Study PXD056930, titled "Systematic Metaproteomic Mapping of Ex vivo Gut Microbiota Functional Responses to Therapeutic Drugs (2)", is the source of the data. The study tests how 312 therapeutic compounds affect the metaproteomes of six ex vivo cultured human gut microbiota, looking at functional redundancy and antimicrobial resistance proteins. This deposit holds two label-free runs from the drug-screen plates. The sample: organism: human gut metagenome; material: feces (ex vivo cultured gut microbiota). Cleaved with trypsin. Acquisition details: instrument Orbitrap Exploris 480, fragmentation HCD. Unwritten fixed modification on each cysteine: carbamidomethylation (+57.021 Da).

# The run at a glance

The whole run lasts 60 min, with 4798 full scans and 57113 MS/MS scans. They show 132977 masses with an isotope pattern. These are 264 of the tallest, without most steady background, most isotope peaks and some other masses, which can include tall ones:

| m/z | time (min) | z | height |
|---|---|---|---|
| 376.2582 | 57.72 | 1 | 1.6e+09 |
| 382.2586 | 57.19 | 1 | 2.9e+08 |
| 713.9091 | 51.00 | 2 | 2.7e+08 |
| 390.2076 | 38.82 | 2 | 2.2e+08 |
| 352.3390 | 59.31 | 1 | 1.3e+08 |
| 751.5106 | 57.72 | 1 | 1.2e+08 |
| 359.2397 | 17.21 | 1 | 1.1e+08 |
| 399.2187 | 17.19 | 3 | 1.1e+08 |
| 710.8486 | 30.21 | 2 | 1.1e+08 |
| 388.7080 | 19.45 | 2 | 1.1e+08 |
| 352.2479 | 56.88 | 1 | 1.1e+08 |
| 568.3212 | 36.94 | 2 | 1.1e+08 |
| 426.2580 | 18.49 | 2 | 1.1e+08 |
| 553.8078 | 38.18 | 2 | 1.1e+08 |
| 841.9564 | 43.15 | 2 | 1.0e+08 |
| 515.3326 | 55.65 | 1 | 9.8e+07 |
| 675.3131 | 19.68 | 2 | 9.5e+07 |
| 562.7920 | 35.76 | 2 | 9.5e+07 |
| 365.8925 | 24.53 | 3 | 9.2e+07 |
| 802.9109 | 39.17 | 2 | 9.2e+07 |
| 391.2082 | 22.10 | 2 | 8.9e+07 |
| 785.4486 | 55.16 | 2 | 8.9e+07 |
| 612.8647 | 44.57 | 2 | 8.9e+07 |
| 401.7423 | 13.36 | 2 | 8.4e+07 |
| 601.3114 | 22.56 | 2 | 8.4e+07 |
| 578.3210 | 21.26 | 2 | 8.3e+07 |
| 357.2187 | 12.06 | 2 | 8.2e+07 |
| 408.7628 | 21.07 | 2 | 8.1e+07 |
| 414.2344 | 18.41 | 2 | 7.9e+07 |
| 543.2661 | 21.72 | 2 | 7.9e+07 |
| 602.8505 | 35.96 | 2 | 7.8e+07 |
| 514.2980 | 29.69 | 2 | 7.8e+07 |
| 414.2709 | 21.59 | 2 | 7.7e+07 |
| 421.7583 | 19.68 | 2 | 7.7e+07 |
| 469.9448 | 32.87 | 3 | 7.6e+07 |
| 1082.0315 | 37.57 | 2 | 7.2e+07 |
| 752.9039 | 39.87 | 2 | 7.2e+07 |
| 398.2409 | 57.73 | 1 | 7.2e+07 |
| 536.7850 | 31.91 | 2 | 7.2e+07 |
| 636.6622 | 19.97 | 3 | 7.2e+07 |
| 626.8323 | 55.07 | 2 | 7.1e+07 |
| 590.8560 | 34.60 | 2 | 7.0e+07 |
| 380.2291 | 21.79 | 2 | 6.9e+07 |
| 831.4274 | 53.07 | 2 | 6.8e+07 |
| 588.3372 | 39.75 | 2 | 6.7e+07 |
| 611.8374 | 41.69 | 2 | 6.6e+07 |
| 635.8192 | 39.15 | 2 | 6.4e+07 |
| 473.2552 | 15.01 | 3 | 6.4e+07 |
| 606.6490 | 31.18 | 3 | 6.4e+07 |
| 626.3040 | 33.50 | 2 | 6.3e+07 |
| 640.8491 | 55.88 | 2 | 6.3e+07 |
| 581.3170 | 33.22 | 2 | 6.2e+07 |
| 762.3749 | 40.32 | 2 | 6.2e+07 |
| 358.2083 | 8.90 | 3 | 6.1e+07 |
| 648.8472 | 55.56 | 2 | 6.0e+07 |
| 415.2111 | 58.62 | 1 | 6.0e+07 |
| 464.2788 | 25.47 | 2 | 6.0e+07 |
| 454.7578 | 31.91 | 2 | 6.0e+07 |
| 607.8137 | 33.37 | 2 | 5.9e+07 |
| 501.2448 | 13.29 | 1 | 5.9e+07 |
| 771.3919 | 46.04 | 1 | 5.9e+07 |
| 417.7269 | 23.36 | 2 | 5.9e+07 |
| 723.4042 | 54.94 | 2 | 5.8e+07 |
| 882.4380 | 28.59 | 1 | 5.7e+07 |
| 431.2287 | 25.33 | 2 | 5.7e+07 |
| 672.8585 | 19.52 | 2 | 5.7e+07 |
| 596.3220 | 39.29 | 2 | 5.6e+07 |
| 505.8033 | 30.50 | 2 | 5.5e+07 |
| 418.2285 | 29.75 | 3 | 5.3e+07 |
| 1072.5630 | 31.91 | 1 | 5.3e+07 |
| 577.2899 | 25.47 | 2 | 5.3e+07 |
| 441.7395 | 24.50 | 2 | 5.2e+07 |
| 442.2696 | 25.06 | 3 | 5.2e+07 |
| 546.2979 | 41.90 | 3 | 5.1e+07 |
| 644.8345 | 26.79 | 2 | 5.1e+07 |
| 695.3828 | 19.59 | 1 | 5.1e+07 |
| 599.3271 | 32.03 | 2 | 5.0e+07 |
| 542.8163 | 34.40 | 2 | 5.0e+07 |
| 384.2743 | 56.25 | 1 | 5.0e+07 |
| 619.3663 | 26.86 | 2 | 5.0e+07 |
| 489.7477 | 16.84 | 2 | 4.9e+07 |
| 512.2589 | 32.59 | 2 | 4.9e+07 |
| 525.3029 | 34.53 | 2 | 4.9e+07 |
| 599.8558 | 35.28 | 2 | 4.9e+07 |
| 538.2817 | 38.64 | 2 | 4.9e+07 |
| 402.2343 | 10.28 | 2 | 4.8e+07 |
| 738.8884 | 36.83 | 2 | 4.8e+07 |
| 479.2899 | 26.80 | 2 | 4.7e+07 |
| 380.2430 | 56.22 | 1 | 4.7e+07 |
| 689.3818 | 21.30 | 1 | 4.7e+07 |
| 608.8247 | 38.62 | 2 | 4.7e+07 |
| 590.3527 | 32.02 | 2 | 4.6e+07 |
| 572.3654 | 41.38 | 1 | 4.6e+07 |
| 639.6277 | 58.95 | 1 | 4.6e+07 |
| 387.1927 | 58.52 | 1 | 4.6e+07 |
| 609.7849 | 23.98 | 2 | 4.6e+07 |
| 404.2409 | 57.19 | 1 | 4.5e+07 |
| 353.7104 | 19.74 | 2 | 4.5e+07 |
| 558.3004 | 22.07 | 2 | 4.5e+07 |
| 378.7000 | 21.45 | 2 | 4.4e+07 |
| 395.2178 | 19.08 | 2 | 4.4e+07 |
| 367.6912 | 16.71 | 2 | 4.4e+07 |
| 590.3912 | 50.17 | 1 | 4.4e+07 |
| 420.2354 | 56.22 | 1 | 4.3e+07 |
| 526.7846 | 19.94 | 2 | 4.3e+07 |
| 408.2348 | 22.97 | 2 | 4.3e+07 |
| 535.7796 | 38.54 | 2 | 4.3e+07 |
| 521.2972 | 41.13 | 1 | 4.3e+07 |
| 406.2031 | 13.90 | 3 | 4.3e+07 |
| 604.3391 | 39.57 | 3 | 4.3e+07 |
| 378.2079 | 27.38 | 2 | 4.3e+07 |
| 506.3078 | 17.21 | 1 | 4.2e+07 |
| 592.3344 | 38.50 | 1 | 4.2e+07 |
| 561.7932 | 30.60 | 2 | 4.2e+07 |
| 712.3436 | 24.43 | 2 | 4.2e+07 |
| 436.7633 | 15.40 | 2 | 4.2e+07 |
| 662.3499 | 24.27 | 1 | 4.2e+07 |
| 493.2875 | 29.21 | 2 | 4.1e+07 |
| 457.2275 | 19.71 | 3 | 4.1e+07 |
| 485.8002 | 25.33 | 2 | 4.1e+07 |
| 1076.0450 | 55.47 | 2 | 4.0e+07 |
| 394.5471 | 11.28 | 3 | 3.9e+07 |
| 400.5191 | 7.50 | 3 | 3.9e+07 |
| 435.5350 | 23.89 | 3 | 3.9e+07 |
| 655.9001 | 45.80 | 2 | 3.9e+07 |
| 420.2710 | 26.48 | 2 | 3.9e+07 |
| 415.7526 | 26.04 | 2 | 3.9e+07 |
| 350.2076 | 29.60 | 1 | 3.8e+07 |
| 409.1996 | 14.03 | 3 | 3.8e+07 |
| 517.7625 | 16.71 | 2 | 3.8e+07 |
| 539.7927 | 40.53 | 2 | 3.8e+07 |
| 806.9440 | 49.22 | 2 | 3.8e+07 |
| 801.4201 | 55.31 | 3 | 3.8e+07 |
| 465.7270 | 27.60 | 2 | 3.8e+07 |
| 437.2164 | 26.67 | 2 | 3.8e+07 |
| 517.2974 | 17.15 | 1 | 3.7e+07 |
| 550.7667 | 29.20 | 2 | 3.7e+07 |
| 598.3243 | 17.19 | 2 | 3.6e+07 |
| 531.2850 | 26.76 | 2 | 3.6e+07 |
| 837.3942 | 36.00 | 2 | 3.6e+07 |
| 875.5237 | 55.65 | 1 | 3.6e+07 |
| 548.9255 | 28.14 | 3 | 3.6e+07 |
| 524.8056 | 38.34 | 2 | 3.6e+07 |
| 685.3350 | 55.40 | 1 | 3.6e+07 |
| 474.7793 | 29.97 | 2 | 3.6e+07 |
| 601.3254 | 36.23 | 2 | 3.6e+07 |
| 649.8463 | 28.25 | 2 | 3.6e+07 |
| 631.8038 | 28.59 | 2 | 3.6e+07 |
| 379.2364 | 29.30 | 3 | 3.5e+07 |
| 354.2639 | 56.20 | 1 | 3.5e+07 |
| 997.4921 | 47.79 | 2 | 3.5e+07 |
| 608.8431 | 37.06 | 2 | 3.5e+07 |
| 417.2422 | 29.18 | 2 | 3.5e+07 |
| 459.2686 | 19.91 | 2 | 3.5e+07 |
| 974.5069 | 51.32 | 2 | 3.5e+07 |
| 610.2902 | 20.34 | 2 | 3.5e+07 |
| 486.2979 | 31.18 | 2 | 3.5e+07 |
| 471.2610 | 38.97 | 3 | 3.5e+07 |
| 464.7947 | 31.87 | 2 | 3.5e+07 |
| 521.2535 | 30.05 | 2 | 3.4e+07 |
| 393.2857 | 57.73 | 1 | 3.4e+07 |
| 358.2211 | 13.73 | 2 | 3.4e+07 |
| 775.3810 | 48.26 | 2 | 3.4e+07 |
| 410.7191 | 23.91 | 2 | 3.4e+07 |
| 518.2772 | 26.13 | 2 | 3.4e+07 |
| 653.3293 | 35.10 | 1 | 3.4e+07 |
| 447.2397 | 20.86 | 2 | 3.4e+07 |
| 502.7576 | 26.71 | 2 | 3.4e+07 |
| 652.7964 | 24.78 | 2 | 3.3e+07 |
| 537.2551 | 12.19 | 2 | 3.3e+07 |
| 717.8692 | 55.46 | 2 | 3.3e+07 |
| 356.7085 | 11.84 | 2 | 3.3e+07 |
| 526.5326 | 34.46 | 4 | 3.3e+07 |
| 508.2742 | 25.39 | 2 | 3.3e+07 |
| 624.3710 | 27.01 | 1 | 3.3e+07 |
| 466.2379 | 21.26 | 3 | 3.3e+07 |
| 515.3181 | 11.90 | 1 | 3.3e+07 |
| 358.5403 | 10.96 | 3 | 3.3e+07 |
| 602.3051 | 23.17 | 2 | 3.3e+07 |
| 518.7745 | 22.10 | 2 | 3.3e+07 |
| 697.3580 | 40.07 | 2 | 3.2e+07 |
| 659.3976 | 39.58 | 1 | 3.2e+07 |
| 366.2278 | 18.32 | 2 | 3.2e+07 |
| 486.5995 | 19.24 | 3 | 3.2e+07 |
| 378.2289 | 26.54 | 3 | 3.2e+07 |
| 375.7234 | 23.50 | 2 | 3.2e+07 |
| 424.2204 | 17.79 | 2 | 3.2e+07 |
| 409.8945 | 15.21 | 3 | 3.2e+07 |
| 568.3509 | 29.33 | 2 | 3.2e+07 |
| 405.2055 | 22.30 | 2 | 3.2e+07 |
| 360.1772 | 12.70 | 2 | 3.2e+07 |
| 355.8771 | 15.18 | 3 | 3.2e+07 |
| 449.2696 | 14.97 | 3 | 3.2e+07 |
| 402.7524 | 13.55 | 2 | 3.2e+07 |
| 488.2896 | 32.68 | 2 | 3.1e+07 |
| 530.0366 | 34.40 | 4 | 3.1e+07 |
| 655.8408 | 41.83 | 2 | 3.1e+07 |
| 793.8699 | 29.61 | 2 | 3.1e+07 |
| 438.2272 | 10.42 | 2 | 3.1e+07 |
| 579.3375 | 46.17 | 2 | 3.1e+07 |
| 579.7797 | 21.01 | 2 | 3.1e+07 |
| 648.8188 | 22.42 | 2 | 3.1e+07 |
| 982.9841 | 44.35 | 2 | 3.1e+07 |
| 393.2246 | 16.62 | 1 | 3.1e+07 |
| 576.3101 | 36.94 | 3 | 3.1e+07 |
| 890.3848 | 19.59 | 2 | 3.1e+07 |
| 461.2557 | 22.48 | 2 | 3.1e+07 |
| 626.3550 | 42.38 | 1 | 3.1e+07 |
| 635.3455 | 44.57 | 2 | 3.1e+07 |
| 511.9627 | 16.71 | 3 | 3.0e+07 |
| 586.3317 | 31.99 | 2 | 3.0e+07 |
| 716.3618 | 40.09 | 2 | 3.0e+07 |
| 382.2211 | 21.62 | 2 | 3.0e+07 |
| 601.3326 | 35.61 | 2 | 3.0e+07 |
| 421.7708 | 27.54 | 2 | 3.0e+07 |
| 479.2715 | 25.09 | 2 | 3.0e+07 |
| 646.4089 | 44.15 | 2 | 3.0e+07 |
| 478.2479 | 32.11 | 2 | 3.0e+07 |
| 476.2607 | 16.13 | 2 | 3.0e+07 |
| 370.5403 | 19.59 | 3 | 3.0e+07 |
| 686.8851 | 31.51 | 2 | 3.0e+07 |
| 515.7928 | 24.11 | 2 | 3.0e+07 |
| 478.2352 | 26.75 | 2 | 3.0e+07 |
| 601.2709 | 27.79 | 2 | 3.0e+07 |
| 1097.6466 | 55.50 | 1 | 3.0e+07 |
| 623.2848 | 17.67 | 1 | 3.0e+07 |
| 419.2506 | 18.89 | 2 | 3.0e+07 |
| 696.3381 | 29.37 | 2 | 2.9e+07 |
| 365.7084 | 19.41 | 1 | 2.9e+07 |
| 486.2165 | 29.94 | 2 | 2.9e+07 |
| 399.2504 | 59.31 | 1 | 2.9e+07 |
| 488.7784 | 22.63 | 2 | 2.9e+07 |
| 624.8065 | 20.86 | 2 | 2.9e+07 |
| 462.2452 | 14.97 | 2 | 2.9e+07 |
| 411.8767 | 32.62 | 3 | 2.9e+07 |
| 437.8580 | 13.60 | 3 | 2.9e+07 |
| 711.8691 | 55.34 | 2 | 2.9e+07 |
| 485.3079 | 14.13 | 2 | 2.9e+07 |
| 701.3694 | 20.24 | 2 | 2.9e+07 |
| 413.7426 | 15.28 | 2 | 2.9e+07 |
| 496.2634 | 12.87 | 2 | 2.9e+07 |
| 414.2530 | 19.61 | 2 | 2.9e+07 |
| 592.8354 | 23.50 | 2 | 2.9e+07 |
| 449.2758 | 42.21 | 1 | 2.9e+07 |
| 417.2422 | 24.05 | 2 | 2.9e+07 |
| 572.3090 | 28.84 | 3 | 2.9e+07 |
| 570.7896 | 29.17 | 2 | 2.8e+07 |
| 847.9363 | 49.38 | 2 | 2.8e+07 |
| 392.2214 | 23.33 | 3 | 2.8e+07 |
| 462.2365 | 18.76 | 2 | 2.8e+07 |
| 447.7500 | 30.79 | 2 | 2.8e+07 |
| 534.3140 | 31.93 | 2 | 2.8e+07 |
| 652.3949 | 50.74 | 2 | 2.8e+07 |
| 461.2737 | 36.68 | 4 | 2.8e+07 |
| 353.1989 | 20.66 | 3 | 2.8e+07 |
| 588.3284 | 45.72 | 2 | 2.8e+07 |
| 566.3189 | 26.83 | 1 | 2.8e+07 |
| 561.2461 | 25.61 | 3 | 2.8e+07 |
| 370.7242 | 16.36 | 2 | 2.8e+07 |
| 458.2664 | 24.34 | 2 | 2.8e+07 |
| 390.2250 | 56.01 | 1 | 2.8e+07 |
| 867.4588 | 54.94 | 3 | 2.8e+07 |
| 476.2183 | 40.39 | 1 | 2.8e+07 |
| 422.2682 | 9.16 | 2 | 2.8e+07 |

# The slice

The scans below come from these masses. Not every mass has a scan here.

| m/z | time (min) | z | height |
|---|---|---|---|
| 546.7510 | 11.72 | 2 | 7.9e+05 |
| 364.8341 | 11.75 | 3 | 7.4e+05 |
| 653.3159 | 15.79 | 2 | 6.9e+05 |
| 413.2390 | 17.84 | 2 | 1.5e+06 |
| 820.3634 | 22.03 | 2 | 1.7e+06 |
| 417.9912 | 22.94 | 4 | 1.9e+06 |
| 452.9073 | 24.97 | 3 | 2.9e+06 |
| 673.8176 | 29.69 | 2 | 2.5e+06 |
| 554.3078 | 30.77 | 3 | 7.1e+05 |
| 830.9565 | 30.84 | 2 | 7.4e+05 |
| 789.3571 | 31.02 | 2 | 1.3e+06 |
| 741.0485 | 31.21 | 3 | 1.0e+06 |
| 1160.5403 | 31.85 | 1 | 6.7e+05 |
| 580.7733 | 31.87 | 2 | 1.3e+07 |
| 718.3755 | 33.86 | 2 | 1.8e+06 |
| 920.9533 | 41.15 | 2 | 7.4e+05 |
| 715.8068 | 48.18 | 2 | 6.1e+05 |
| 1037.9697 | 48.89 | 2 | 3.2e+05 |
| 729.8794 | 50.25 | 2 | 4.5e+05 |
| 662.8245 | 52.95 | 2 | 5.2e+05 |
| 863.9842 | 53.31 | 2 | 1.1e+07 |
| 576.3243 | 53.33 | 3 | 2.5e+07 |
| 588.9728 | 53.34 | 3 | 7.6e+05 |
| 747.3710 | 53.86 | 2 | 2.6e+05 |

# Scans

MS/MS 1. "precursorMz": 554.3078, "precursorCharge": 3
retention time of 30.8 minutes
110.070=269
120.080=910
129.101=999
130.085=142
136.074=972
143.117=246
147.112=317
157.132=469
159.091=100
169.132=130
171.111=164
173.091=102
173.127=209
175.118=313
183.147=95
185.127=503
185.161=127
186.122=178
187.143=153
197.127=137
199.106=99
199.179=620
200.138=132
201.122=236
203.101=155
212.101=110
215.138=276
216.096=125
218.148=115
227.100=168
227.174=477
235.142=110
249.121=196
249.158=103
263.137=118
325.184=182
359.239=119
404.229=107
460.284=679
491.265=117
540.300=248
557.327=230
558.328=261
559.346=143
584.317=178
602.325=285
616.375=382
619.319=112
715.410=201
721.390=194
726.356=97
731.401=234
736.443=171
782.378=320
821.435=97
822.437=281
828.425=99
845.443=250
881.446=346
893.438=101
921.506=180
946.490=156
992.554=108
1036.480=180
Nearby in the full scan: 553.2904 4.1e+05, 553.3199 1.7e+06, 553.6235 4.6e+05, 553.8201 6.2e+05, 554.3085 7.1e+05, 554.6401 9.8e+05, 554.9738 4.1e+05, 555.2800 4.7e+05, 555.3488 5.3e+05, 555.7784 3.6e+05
Suggested sequence: KFGAPTITNDGVTIAR
How sure: high, 99%
Peaks accounted for: 120.08 imm. F, 460.28 y4, 616.38 y6, 175.12 y1, 602.33 b6, 845.44 y8, 731.40 y7, 715.41 b7, 584.32 b6-H2O, 946.49 y9, 559.35 y5, 359.24 y3, 404.23 b4, 828.43 y8-NH3

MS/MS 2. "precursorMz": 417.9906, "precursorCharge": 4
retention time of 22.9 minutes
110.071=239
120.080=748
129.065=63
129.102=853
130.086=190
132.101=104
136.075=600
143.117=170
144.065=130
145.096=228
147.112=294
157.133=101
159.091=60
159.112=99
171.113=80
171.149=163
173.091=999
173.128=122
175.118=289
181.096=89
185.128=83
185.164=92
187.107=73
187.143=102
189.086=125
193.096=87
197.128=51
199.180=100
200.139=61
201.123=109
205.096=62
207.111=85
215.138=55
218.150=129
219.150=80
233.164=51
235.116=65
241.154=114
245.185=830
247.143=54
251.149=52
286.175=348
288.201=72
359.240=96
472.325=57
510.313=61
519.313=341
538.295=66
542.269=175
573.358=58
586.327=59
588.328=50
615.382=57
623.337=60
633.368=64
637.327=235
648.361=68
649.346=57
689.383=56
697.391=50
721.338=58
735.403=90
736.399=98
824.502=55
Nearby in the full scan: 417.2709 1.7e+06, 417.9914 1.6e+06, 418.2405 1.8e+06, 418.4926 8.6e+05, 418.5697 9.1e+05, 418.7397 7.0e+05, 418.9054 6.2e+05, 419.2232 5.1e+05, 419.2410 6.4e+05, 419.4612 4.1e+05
Suggested sequence: KFGAPHITKDGVTVAK
How sure: fairly high, 90%
Peaks accounted for: 129.10 y1-H2O, 120.08 imm. F, 147.11 y1, 110.07 imm. H, 130.09 y1-NH3, 218.15 y2, 201.12 y2-NH3, 159.11 y3(2+), 633.37 y12(2+), 200.14 y2-H2O, 689.38 y7, 697.39 y14(2+)

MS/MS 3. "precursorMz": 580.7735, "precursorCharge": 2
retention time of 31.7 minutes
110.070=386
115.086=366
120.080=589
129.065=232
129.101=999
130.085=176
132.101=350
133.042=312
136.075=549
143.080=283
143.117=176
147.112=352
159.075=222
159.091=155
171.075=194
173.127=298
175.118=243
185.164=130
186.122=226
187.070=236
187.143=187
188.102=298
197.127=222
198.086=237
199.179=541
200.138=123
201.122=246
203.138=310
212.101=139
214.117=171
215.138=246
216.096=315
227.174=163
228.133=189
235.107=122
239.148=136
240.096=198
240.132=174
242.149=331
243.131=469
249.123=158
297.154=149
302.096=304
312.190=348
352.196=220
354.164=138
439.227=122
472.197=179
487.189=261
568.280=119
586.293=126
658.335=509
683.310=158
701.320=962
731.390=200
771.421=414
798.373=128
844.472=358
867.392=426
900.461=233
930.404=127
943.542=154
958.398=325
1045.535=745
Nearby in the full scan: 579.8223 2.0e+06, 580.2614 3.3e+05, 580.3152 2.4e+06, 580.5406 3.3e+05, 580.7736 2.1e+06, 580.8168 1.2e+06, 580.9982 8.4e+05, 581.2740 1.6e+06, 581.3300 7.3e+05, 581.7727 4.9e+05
Suggested sequence: TIHSFDPCLA
How sure: fairly high, 90%
Also possible: TLHSFDPCLA (very low, 10%)
Peaks accounted for, assuming the first: 701.32 b6, 120.08 imm. F, 110.07 imm. H, 958.40 b8, 133.04 imm. C(cam), 203.14 y2, 487.19 int HSFD, 215.14 b2, 197.13 b2-H2O, 352.20 b3, 187.14 a2, 683.31 b6-H2O, 798.37 b7, 930.40 a8, 586.29 b5, 439.23 b4, 568.28 b5-H2O

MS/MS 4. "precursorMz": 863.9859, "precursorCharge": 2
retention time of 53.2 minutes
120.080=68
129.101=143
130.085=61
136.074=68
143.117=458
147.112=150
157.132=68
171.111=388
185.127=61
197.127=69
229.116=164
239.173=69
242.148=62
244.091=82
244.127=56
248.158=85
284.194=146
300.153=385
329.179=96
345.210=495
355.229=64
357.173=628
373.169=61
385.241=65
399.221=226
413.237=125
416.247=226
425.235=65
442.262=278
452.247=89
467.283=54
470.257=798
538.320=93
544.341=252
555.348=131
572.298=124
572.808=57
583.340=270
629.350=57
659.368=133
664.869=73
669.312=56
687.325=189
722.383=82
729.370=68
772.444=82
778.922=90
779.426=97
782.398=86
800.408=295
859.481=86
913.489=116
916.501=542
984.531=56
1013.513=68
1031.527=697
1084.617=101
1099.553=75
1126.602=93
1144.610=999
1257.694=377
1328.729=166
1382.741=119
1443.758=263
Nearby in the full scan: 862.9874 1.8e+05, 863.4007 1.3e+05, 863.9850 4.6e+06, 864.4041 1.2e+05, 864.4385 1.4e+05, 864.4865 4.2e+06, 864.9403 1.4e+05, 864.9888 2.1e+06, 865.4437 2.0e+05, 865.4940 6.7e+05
Suggested sequence: GIIDAILDGSIDKAPTK
How sure: high, 99%
Peaks accounted for: 1144.61 y11, 470.26 b5, 1031.53 y10, 916.50 y9, 345.21 y3, 143.12 a2, 171.11 b2, 300.15 int IDA, 1257.69 y12, 442.26 a5, 583.34 b6, 1443.76 y14, 544.34 y5, 399.22 b4, 416.25 y4, 1328.73 y13, 229.12 int ID, 147.11 y1, 284.19 b3, 129.10 y1-H2O, 659.37 y6, 555.35 a6, 413.24 int IIDA, 1382.74 b14, 779.43 y15(2+) M+1, 1126.60 y11-H2O, 778.92 y15(2+), 452.25 b5-H2O, 859.48 y8, 248.16 y2, 722.38 y14(2+), 772.44 y7, 664.87 y13(2+), 157.13 int AI-CO, 1013.51 y10-H2O, 373.17 int LDGS, 130.09 y1-NH3, 185.13 int AI, 572.81 y11(2+), 629.35 y12(2+), 244.13 int DK

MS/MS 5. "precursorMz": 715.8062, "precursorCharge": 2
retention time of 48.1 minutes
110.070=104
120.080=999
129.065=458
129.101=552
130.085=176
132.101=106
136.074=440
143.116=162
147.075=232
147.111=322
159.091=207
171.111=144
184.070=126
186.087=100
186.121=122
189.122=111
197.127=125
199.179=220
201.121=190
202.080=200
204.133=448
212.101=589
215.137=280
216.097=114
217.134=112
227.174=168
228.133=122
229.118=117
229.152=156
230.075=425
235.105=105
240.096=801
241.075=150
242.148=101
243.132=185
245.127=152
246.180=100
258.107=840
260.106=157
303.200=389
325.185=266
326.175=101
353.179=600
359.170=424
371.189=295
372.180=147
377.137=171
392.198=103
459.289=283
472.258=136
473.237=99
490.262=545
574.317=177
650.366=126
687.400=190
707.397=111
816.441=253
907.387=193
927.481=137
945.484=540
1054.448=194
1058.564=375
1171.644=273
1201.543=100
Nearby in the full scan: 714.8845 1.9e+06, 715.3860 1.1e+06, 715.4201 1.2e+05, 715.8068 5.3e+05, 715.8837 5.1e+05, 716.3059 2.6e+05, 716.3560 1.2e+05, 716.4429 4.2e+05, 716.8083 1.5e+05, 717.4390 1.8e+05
Suggested sequence: NDFFDNDWMVK
How sure: fairly high, 85%
Peaks accounted for: 120.08 imm. F, 129.10 y1-H2O, 230.08 b2, 147.11 y1, 159.09 imm. W, 202.08 a2, 1054.45 y8, 907.39 y7, 130.09 y1-NH3, 377.14 b3, 229.15 y2-NH3, 246.18 y2, 1201.54 y9

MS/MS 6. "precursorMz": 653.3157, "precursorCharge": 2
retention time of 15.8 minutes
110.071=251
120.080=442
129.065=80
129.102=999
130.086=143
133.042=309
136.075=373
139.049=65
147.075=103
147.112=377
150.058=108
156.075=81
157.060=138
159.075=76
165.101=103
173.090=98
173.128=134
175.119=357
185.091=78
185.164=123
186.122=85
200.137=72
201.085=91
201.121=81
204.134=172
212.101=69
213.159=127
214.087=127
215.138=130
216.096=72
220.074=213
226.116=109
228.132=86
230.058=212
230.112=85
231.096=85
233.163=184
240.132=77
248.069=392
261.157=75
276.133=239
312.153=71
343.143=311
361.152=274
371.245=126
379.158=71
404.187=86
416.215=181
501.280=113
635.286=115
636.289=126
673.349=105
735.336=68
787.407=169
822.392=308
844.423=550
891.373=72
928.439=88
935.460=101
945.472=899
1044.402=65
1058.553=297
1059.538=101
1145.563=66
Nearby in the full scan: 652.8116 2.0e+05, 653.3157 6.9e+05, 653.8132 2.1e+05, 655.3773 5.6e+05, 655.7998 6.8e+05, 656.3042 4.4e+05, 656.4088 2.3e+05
Suggested sequence: CSITGNSTNPVR
How sure: high, 99%
Peaks accounted for: 945.47 y9, 844.42 y8, 248.07 b2, 175.12 y1, 343.14 b3-H2O, 133.04 a1, 1058.55 y10, 361.15 b3, 220.07 a2, 230.06 b2-H2O, 787.41 y7, 928.44 y9-NH3

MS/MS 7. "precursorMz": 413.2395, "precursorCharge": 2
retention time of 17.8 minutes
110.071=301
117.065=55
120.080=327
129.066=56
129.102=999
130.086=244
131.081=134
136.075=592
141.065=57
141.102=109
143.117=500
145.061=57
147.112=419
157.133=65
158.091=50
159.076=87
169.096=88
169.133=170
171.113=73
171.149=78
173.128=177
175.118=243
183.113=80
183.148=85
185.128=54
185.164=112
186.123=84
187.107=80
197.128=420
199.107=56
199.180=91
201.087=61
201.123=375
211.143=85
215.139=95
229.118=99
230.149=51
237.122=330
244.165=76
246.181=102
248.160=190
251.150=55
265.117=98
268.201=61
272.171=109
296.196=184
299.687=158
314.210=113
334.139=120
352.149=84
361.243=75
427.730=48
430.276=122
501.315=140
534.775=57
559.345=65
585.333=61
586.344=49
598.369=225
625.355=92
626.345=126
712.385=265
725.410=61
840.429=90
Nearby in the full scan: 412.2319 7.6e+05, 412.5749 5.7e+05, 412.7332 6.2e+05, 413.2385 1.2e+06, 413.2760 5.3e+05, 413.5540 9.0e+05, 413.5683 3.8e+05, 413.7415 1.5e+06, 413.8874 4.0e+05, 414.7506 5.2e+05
Suggested sequence: ISTYITK
How sure: fairly high, 90%
Peaks accounted for: 129.10 y1-H2O, 136.08 imm. Y, 147.11 y1, 201.12 b2, 712.39 y6, 130.09 y1-NH3, 248.16 y2, 173.13 a2, 334.14 int STY-H2O, 625.36 y5, 352.15 int STY, 183.11 b2-H2O, 361.24 y3, 230.15 y2-H2O

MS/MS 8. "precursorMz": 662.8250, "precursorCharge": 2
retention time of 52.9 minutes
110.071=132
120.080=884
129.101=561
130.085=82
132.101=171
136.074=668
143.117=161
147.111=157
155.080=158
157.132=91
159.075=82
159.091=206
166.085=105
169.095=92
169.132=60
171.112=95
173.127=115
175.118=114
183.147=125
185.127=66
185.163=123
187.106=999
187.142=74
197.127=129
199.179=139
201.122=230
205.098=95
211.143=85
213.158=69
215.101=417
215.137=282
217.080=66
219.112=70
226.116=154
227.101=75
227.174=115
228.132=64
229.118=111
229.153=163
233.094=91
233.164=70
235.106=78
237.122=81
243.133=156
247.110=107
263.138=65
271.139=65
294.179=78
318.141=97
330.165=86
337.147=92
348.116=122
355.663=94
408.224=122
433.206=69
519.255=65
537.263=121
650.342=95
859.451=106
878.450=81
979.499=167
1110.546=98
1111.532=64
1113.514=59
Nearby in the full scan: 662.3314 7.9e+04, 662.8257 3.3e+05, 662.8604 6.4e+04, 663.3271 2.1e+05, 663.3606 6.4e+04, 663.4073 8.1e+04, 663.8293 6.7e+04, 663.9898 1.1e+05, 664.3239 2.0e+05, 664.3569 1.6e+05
Suggested sequence: DVMTDIIENKF
How sure: high, 99%
Peaks accounted for: 187.11 a2, 120.08 imm. F, 215.10 b2, 979.50 y8, 408.22 y3, 537.26 y4, 166.09 y1, 1110.55 y9, 318.14 a3, 650.34 y5, 330.17 int TDI, 878.45 y7, 294.18 y2, 519.26 y4-H2O

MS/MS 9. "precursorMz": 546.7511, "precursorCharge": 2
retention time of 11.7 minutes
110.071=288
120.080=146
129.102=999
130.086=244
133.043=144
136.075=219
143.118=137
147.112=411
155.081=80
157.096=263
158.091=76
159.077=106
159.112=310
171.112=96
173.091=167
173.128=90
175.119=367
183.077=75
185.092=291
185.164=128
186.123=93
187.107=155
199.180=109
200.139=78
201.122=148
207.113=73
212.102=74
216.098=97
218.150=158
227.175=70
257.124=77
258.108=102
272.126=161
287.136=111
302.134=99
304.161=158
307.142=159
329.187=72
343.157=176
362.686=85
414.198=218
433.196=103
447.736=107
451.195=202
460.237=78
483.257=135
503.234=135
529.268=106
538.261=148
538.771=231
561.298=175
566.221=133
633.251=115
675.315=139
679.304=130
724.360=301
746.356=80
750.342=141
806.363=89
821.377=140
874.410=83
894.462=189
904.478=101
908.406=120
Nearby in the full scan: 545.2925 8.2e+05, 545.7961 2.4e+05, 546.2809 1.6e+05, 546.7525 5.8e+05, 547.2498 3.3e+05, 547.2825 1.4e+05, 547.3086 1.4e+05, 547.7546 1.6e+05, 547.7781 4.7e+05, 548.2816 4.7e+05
Suggested sequence: TGGAMHYAER
How sure: high, 99%
Peaks accounted for: 175.12 y1, 110.07 imm. H, 136.08 imm. Y, 304.16 y2, 538.26 y4, 675.32 y5, 287.14 b4, 159.08 b2, 216.10 b3, 806.36 y6, 158.09 y1-NH3

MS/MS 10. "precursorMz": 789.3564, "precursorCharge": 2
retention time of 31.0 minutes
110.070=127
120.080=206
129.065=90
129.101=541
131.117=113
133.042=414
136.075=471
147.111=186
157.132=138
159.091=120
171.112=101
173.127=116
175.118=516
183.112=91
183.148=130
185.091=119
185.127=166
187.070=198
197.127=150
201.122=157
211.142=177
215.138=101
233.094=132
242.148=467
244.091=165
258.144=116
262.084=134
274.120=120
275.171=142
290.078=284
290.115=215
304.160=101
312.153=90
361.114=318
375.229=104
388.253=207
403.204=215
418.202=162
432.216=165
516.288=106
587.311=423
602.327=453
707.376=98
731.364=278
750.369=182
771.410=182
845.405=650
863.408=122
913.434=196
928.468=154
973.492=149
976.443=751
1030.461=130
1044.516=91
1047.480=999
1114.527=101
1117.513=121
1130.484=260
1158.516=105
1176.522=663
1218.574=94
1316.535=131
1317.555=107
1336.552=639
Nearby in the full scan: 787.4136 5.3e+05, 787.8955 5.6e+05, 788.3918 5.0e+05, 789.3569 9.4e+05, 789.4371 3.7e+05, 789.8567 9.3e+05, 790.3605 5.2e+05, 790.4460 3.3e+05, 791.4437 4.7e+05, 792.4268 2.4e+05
Suggested sequence: GAICEAMNEGLQER
How sure: high, 99%
Peaks accounted for: 1047.48 y9, 976.44 y8, 1176.52 y10, 845.41 y7, 1336.55 y11, 175.12 y1, 242.15 b3, 602.33 y5, 133.04 imm. C(cam), 361.11 int CEA, 290.08 int CE, 731.36 y6, 187.07 int EG, 185.13 int AI, 244.09 int NE, 432.22 y3, 157.13 int AI-CO, 262.08 int CE-CO, 1030.46 y9-NH3, 274.12 int IC, 1158.52 y10-H2O, 171.11 int GL, 304.16 y2, 129.07 b2

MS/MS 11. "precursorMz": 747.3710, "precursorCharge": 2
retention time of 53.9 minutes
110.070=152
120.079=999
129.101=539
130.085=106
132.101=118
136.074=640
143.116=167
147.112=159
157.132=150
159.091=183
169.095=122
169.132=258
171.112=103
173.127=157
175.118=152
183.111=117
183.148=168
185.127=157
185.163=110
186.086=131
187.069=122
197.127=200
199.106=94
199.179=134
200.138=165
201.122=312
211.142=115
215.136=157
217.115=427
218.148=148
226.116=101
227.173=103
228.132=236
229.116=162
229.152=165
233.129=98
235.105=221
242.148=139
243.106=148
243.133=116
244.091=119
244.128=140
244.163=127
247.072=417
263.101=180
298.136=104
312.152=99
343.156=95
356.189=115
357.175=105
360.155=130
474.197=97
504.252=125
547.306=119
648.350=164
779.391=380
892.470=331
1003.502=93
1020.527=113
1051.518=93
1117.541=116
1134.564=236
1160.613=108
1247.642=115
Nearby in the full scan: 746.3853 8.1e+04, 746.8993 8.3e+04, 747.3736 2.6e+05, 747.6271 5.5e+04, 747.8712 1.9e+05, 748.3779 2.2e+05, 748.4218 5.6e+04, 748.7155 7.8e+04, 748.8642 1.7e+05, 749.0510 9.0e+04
Suggested sequence: MDINQIMTSLEAK
How sure: high, 99%
Peaks accounted for: 129.10 y1-H2O, 247.07 b2, 779.39 y7, 892.47 y8, 201.12 y2-NH3, 1134.56 y10, 200.14 y2-H2O, 648.35 y6, 147.11 y1, 218.15 y2, 360.16 b3, 547.31 y5, 1117.54 y10-NH3, 1247.64 y11, 356.19 int INQ, 1020.53 y9, 130.09 y1-NH3, 474.20 b4, 343.16 int DIN, 1003.50 y9-NH3

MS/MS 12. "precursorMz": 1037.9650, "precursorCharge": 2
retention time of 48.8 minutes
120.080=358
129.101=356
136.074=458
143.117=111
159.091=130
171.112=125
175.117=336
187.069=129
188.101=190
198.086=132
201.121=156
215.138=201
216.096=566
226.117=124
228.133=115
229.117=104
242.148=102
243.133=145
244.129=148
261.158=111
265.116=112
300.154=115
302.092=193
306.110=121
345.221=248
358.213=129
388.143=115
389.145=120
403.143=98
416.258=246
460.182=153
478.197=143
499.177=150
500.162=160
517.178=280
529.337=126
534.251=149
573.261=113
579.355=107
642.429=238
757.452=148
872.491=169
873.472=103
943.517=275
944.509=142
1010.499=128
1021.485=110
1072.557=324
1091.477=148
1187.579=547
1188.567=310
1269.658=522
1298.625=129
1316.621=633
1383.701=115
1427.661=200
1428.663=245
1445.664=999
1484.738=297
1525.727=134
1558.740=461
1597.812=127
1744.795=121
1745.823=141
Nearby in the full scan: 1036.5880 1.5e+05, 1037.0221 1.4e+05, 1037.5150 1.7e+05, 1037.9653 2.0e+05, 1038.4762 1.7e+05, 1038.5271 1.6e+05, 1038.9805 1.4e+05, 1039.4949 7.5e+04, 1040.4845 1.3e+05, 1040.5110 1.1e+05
Suggested sequence: NTDGEIEEDEADDLLAAVR
How sure: fairly high, 90%
Peaks accounted for: 1445.66 y13, 1316.62 y12, 216.10 b2, 1187.58 y11, 1558.74 y14, 175.12 y1, 1072.56 y10, 517.18 b5, 943.52 y9, 345.22 y3, 416.26 y4, 1428.66 y13-H2O M+1, 642.43 y6, 215.14 int EI-CO, 1427.66 y13-H2O, 188.10 a2, 500.16 b5-NH3, 201.12 int DL-CO, 499.18 b5-H2O, 757.45 y7, 243.13 int EI, 198.09 b2-H2O, 187.07 int GE, 1298.63 y12-H2O, 529.34 y5, 171.11 int AV, 1744.80 y16, 388.14 b4, 300.15 int GEI, 143.12 int AV-CO, 229.12 int DL, 242.15 int AAV, 403.14 int TDGE
Likely also present: ASM[+15.9949]ATITNPDDLNALEAALK/2 at m/z 1038.03, with 306.11 b3, 1269.66 y12, 1383.70 y13, 1484.74 y14

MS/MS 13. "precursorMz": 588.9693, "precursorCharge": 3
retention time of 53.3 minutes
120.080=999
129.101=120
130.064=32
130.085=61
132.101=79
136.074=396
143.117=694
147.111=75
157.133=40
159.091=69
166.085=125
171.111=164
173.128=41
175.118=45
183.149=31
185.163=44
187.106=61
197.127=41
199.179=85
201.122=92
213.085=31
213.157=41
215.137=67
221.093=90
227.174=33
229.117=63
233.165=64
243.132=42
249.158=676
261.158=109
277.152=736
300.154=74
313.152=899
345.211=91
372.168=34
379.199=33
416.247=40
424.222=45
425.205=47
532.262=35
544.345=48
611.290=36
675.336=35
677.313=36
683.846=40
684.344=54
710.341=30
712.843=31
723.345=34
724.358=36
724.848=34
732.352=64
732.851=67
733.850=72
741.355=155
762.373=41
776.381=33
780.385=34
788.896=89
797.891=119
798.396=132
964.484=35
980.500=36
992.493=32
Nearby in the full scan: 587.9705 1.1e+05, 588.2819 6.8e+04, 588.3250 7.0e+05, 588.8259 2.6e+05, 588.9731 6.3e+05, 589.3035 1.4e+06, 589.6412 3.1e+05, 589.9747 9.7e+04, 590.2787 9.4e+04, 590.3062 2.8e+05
Suggested sequence: GIIDAILDGSIDKAPTK with a calcium ion in place of two protons (+37.947 Da) (unlocalised)
How sure: low, 40%
Peaks accounted for: 143.12 a2, 171.11 b2, 741.36 y14(2+), 798.40 y15(2+) M+1, 129.10 y1-H2O, 797.89 y15(2+), 345.21 y3, 788.90 y15-H2O(2+), 147.11 y1, 300.15 int IDA, 732.85 y14-H2O(2+) M+1, 732.35 y14-H2O(2+), 130.09 y1-NH3, 684.34 y13(2+) M+1, 544.35 y5, 416.25 y4, 683.85 y13(2+), 675.34 b13(2+)

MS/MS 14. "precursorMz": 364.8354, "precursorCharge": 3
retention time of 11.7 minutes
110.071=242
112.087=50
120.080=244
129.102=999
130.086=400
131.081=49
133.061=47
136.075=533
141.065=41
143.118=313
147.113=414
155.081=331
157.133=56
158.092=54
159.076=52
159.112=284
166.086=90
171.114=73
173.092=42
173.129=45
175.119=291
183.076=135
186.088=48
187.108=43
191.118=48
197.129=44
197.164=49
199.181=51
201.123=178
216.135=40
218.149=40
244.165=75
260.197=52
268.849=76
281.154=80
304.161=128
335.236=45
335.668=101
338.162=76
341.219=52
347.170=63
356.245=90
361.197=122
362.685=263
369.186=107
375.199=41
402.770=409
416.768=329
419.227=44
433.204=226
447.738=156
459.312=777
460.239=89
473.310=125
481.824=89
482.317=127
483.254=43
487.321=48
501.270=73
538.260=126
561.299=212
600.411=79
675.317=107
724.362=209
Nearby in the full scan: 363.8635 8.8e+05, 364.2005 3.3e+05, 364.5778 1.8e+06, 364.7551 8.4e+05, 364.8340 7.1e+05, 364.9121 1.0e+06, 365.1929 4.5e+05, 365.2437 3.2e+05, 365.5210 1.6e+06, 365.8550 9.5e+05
Same neutral mass as scan 9, at another charge and at about the same time. Shared peaks include scan 9's b2, y1, y2, y4 and y5.
Suggested sequence: TGGAMHYAER
How sure: fairly high, 90%
Peaks accounted for: 136.08 imm. Y, 175.12 y1, 110.07 imm. H, 304.16 y2, 538.26 y4, 675.32 y5, 338.16 y5(2+), 158.09 y1-NH3, 159.08 b2, 112.09 imm. R-NH3, 131.08 a2, 141.07 b2-H2O, 375.20 y3

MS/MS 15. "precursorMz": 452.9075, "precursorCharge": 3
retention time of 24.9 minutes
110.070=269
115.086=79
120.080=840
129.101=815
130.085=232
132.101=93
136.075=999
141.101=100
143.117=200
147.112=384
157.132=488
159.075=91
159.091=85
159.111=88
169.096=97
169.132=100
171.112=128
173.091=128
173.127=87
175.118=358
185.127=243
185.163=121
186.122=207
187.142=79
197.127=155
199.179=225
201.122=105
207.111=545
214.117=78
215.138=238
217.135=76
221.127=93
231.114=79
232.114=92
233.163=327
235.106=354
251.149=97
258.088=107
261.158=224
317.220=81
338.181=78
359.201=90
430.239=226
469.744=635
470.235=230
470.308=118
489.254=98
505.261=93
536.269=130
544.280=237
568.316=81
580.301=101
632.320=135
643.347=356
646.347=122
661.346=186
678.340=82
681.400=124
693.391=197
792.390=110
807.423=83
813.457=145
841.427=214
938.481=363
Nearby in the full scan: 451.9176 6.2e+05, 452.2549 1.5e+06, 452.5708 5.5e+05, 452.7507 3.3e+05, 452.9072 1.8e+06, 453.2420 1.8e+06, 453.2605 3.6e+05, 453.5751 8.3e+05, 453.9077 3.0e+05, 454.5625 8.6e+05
Suggested sequence: IAYAPCINHGLK
How sure: low, 50%
Also possible: IAYAPCINHGIK (low, 50%)
Peaks accounted for, assuming the first: 136.08 imm. Y, 129.10 y1-H2O, 469.74 y8(2+), 157.13 a2, 147.11 y1, 938.48 y8, 110.07 imm. H, 185.13 b2, 130.09 y1-NH3, 841.43 y7, 681.40 y6, 505.26 y9(2+), 159.11 y3(2+), 317.22 y3, 568.32 y5

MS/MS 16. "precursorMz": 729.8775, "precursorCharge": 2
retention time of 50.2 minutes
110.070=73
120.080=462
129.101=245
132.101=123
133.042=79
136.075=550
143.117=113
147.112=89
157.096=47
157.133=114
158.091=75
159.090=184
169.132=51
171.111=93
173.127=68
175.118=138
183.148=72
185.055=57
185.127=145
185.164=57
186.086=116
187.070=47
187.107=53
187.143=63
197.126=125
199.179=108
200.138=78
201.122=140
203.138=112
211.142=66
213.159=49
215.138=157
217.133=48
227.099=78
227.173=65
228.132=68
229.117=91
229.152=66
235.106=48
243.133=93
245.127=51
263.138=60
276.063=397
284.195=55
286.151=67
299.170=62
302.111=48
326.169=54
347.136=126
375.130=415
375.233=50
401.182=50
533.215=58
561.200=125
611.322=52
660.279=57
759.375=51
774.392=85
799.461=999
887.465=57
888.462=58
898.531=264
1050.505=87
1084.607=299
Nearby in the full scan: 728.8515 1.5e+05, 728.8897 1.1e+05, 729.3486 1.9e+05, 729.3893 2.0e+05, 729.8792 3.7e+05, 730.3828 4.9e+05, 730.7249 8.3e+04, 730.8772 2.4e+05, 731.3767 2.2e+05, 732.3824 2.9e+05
Suggested sequence: CDVWVPVVESLR
How sure: high, 99%
Peaks accounted for: 799.46 y7, 375.13 b3, 276.06 b2, 1084.61 y9, 898.53 y8, 159.09 imm. W, 175.12 y1, 347.14 a3, 133.04 a1, 158.09 y1-NH3, 660.28 b5, 401.18 int DVW, 375.23 y3

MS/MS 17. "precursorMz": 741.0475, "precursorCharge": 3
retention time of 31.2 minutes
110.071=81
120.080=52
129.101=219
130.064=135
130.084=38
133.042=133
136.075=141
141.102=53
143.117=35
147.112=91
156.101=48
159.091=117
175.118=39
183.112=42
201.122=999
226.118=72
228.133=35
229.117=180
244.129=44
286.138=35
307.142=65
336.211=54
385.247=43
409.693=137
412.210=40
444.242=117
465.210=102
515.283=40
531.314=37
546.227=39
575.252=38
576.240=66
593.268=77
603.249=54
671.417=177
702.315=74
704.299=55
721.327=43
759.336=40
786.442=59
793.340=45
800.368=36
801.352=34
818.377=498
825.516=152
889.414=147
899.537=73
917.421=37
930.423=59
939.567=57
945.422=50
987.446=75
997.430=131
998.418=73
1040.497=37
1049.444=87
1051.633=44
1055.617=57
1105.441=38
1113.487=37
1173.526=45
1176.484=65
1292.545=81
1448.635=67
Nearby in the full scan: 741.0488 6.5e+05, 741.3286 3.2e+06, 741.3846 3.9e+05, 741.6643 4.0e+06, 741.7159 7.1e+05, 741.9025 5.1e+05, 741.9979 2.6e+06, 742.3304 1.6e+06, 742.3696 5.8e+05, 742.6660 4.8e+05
Suggested sequence: TDKYENLCAAGVIDPAKVTR
How sure: fairly high, 90%
Peaks accounted for: 671.42 y6, 136.08 imm. Y, 133.04 imm. C(cam), 786.44 y7, 1055.62 y10, 336.21 y6(2+), 175.12 y1
Likely also present: DISGYTHGVGWCAPQQGTCK/3 at m/z 741.33, with 147.11 y1, 229.12 b2, 307.14 y2, 465.21 y4, 593.27 y5, 721.33 y6, 818.38 y7, 889.41 y8, 930.42 b9, 987.45 b10, 1049.44 y9, 1173.53 b11, 1292.55 y11, 1448.64 y13

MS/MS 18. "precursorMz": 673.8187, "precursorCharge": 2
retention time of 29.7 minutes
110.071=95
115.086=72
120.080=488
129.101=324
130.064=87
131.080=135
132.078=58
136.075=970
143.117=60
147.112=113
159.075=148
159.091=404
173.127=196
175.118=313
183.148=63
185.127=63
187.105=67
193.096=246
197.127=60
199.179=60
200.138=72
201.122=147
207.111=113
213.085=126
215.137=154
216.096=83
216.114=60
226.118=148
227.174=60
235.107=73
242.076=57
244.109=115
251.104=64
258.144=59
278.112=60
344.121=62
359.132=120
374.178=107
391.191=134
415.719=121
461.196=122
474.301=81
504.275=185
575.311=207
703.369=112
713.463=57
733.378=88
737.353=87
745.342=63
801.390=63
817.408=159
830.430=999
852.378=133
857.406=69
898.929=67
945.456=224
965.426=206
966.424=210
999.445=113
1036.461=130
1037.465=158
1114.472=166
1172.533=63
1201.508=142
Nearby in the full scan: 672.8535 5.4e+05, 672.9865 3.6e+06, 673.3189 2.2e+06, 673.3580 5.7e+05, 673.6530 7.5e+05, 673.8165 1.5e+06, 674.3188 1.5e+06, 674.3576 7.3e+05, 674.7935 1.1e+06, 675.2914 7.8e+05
Suggested sequence: SAGWDPGSDSIVR
How sure: high, 99%
Peaks accounted for: 830.43 y8, 159.09 imm. W, 175.12 y1, 945.46 y9, 159.08 b2, 131.08 a2, 415.72 y8(2+), 359.13 int GWD, 733.38 y7, 216.10 b3, 474.30 y4

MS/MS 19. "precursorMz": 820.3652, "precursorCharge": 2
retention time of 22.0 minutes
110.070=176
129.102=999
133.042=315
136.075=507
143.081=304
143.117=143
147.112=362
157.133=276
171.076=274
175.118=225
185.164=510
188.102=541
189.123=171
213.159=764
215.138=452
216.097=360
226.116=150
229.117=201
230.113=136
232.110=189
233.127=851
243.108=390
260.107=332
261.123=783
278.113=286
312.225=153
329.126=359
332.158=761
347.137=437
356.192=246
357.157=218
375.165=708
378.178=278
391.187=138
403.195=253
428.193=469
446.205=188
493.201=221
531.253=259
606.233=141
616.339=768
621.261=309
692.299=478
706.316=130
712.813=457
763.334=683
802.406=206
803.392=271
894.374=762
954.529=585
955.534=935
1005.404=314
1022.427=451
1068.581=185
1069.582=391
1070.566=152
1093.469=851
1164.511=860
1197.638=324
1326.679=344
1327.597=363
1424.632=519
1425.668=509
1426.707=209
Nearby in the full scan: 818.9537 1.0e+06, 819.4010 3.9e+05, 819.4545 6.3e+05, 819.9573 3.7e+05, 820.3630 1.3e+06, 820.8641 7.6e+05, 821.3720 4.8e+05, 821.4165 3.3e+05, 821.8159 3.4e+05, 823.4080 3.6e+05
Suggested sequence: NTPYAAQMAAQDCAK
How sure: high, 99%
Peaks accounted for: 129.10 y1-H2O, 1164.51 y11, 1093.47 y10, 894.37 y8, 332.16 int PYA, 763.33 y7, 188.10 a2, 1424.63 y13, 136.08 imm. Y, 692.30 y6, 712.81 y13(2+), 1022.43 y9, 147.11 y1, 216.10 b2, 133.04 imm. C(cam), 1005.40 y9-NH3, 621.26 y5, 378.18 y3, 531.25 int PYAAQ, 403.20 int PYAA, 493.20 y4

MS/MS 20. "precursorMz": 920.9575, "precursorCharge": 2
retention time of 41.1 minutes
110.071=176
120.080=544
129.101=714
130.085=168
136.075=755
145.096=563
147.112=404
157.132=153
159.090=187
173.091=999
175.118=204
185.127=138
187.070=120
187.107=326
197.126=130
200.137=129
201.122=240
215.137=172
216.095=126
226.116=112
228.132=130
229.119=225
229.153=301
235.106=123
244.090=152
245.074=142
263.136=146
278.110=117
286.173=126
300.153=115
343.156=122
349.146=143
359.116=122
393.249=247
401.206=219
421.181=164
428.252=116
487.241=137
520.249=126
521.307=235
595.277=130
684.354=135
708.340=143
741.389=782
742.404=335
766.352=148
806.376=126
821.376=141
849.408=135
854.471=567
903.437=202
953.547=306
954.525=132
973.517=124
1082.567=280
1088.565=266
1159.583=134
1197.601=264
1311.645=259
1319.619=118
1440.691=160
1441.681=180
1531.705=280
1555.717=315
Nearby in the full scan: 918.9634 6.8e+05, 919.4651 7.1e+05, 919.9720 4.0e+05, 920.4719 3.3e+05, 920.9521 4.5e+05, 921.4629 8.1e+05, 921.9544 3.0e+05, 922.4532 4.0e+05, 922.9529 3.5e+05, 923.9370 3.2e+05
Suggested sequence: LAVDENDEVIGYQFVK with an M+2 precursor
How sure: fairly high, 90%
Peaks accounted for: 741.39 y6, 136.08 imm. Y, 129.10 y1-H2O, 854.47 y7, 120.08 imm. F, 147.11 y1, 1555.72 y13, 953.55 y8, 229.15 y2-NH3, 1082.57 y9, 1197.60 y10, 1311.65 y11, 393.25 y3, 521.31 y4, 130.09 y1-NH3, 1440.69 y12, 157.13 a2, 349.15 int GYQ, 185.13 b2, 684.35 y5, 359.12 int DEN

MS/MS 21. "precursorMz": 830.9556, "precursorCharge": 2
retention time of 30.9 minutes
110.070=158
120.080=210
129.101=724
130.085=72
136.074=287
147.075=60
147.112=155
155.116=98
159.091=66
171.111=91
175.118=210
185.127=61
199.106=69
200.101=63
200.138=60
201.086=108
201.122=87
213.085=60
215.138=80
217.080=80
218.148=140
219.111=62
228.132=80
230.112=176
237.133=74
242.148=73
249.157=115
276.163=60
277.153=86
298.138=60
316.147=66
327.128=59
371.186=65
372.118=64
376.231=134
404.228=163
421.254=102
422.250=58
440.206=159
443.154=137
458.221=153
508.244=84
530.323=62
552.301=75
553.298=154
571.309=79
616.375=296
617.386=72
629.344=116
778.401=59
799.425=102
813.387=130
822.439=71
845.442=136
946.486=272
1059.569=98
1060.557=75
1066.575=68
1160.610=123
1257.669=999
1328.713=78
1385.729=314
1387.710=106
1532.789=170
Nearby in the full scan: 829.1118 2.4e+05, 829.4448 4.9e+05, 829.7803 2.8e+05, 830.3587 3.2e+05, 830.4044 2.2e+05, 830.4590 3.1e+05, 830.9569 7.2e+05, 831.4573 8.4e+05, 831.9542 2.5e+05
Same neutral mass as scan 1, at another charge and at about the same time. The peaks in common include scan 1's b4, y1, y6, y8 and y9.
Suggested sequence: KFGAPTITNDGVTIAR
How sure: high, 99%
Peaks accounted for: 1257.67 y12, 1385.73 y14, 616.38 y6, 946.49 y9, 120.08 imm. F, 175.12 y1, 1532.79 y15, 404.23 b4, 845.44 y8, 376.23 a4, 1160.61 y11, 629.34 y12(2+), 799.43 b8-NH3, 1059.57 y10, 1328.71 y13, 822.44 parent-NH3(2+)

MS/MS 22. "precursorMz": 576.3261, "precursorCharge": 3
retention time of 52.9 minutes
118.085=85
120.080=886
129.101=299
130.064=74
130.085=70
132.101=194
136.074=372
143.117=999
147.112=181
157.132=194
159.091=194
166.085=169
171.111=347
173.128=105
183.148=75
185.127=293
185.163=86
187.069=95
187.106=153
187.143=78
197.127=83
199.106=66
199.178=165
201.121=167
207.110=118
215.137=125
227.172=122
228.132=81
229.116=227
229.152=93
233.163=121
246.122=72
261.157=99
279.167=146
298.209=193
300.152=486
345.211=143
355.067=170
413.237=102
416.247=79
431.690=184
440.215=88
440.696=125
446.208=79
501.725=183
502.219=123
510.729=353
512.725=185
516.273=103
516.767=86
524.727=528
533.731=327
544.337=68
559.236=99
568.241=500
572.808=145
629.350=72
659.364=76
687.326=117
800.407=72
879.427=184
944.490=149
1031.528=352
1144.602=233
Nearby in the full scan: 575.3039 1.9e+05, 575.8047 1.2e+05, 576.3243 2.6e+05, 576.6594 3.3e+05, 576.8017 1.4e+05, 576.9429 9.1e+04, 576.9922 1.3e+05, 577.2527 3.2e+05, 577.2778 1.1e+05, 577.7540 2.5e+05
The same neutral mass as scan 4, at another charge and at about the same time. The peaks in common include scan 4's y3, y4, y5, y6, y10, y11, y11(2+) and y12(2+).
Suggested sequence: GIIDAILDGSIDKAPTK
How sure: high, 99%
Peaks accounted for: 143.12 a2, 300.15 int IDA, 1031.53 y10, 171.11 b2, 129.10 y1-H2O, 1144.60 y11, 298.21 int AIL, 147.11 y1, 572.81 y11(2+), 345.21 y3, 516.27 y10(2+), 413.24 int IIDA, 416.25 y4, 659.36 y6, 629.35 y12(2+), 130.09 y1-NH3, 544.34 y5

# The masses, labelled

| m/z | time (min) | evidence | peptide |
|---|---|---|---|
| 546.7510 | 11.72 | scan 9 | TGGAMHYAER |
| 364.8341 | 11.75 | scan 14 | TGGAMHYAER |
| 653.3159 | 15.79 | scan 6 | CSITGNSTNPVR |
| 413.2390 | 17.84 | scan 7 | ISTYITK |
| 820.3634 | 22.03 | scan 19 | NTPYAAQMAAQDCAK |
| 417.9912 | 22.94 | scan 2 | KFGAPHITKDGVTVAK |
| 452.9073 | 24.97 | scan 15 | IAYAPCINHGLK (I or L uncertain) |
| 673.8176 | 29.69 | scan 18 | SAGWDPGSDSIVR |
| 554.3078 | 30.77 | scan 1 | KFGAPTITNDGVTIAR |
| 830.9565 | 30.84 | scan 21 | KFGAPTITNDGVTIAR |
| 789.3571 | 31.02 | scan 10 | GAICEAMNEGLQER |
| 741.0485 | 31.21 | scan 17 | TDKYENLCAAGVIDPAKVTR |
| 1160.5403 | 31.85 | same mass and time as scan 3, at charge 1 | TIHSFDPCLA |
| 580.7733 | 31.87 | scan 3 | TIHSFDPCLA |
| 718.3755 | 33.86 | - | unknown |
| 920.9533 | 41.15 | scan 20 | LAVDENDEVIGYQFVK with an M+2 precursor |
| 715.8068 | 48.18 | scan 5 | NDFFDNDWMVK |
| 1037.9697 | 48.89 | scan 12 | NTDGEIEEDEADDLLAAVR |
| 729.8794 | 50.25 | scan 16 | CDVWVPVVESLR |
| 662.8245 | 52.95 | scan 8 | DVMTDIIENKF |
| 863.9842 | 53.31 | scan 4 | GIIDAILDGSIDKAPTK |
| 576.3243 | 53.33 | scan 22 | GIIDAILDGSIDKAPTK |
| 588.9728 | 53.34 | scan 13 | GIIDAILDGSIDKAPTK and a calcium ion in place of two protons (+37.947 Da), position not fixed by the fragments (only a guess) |
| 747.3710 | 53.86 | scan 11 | MDINQIMTSLEAK |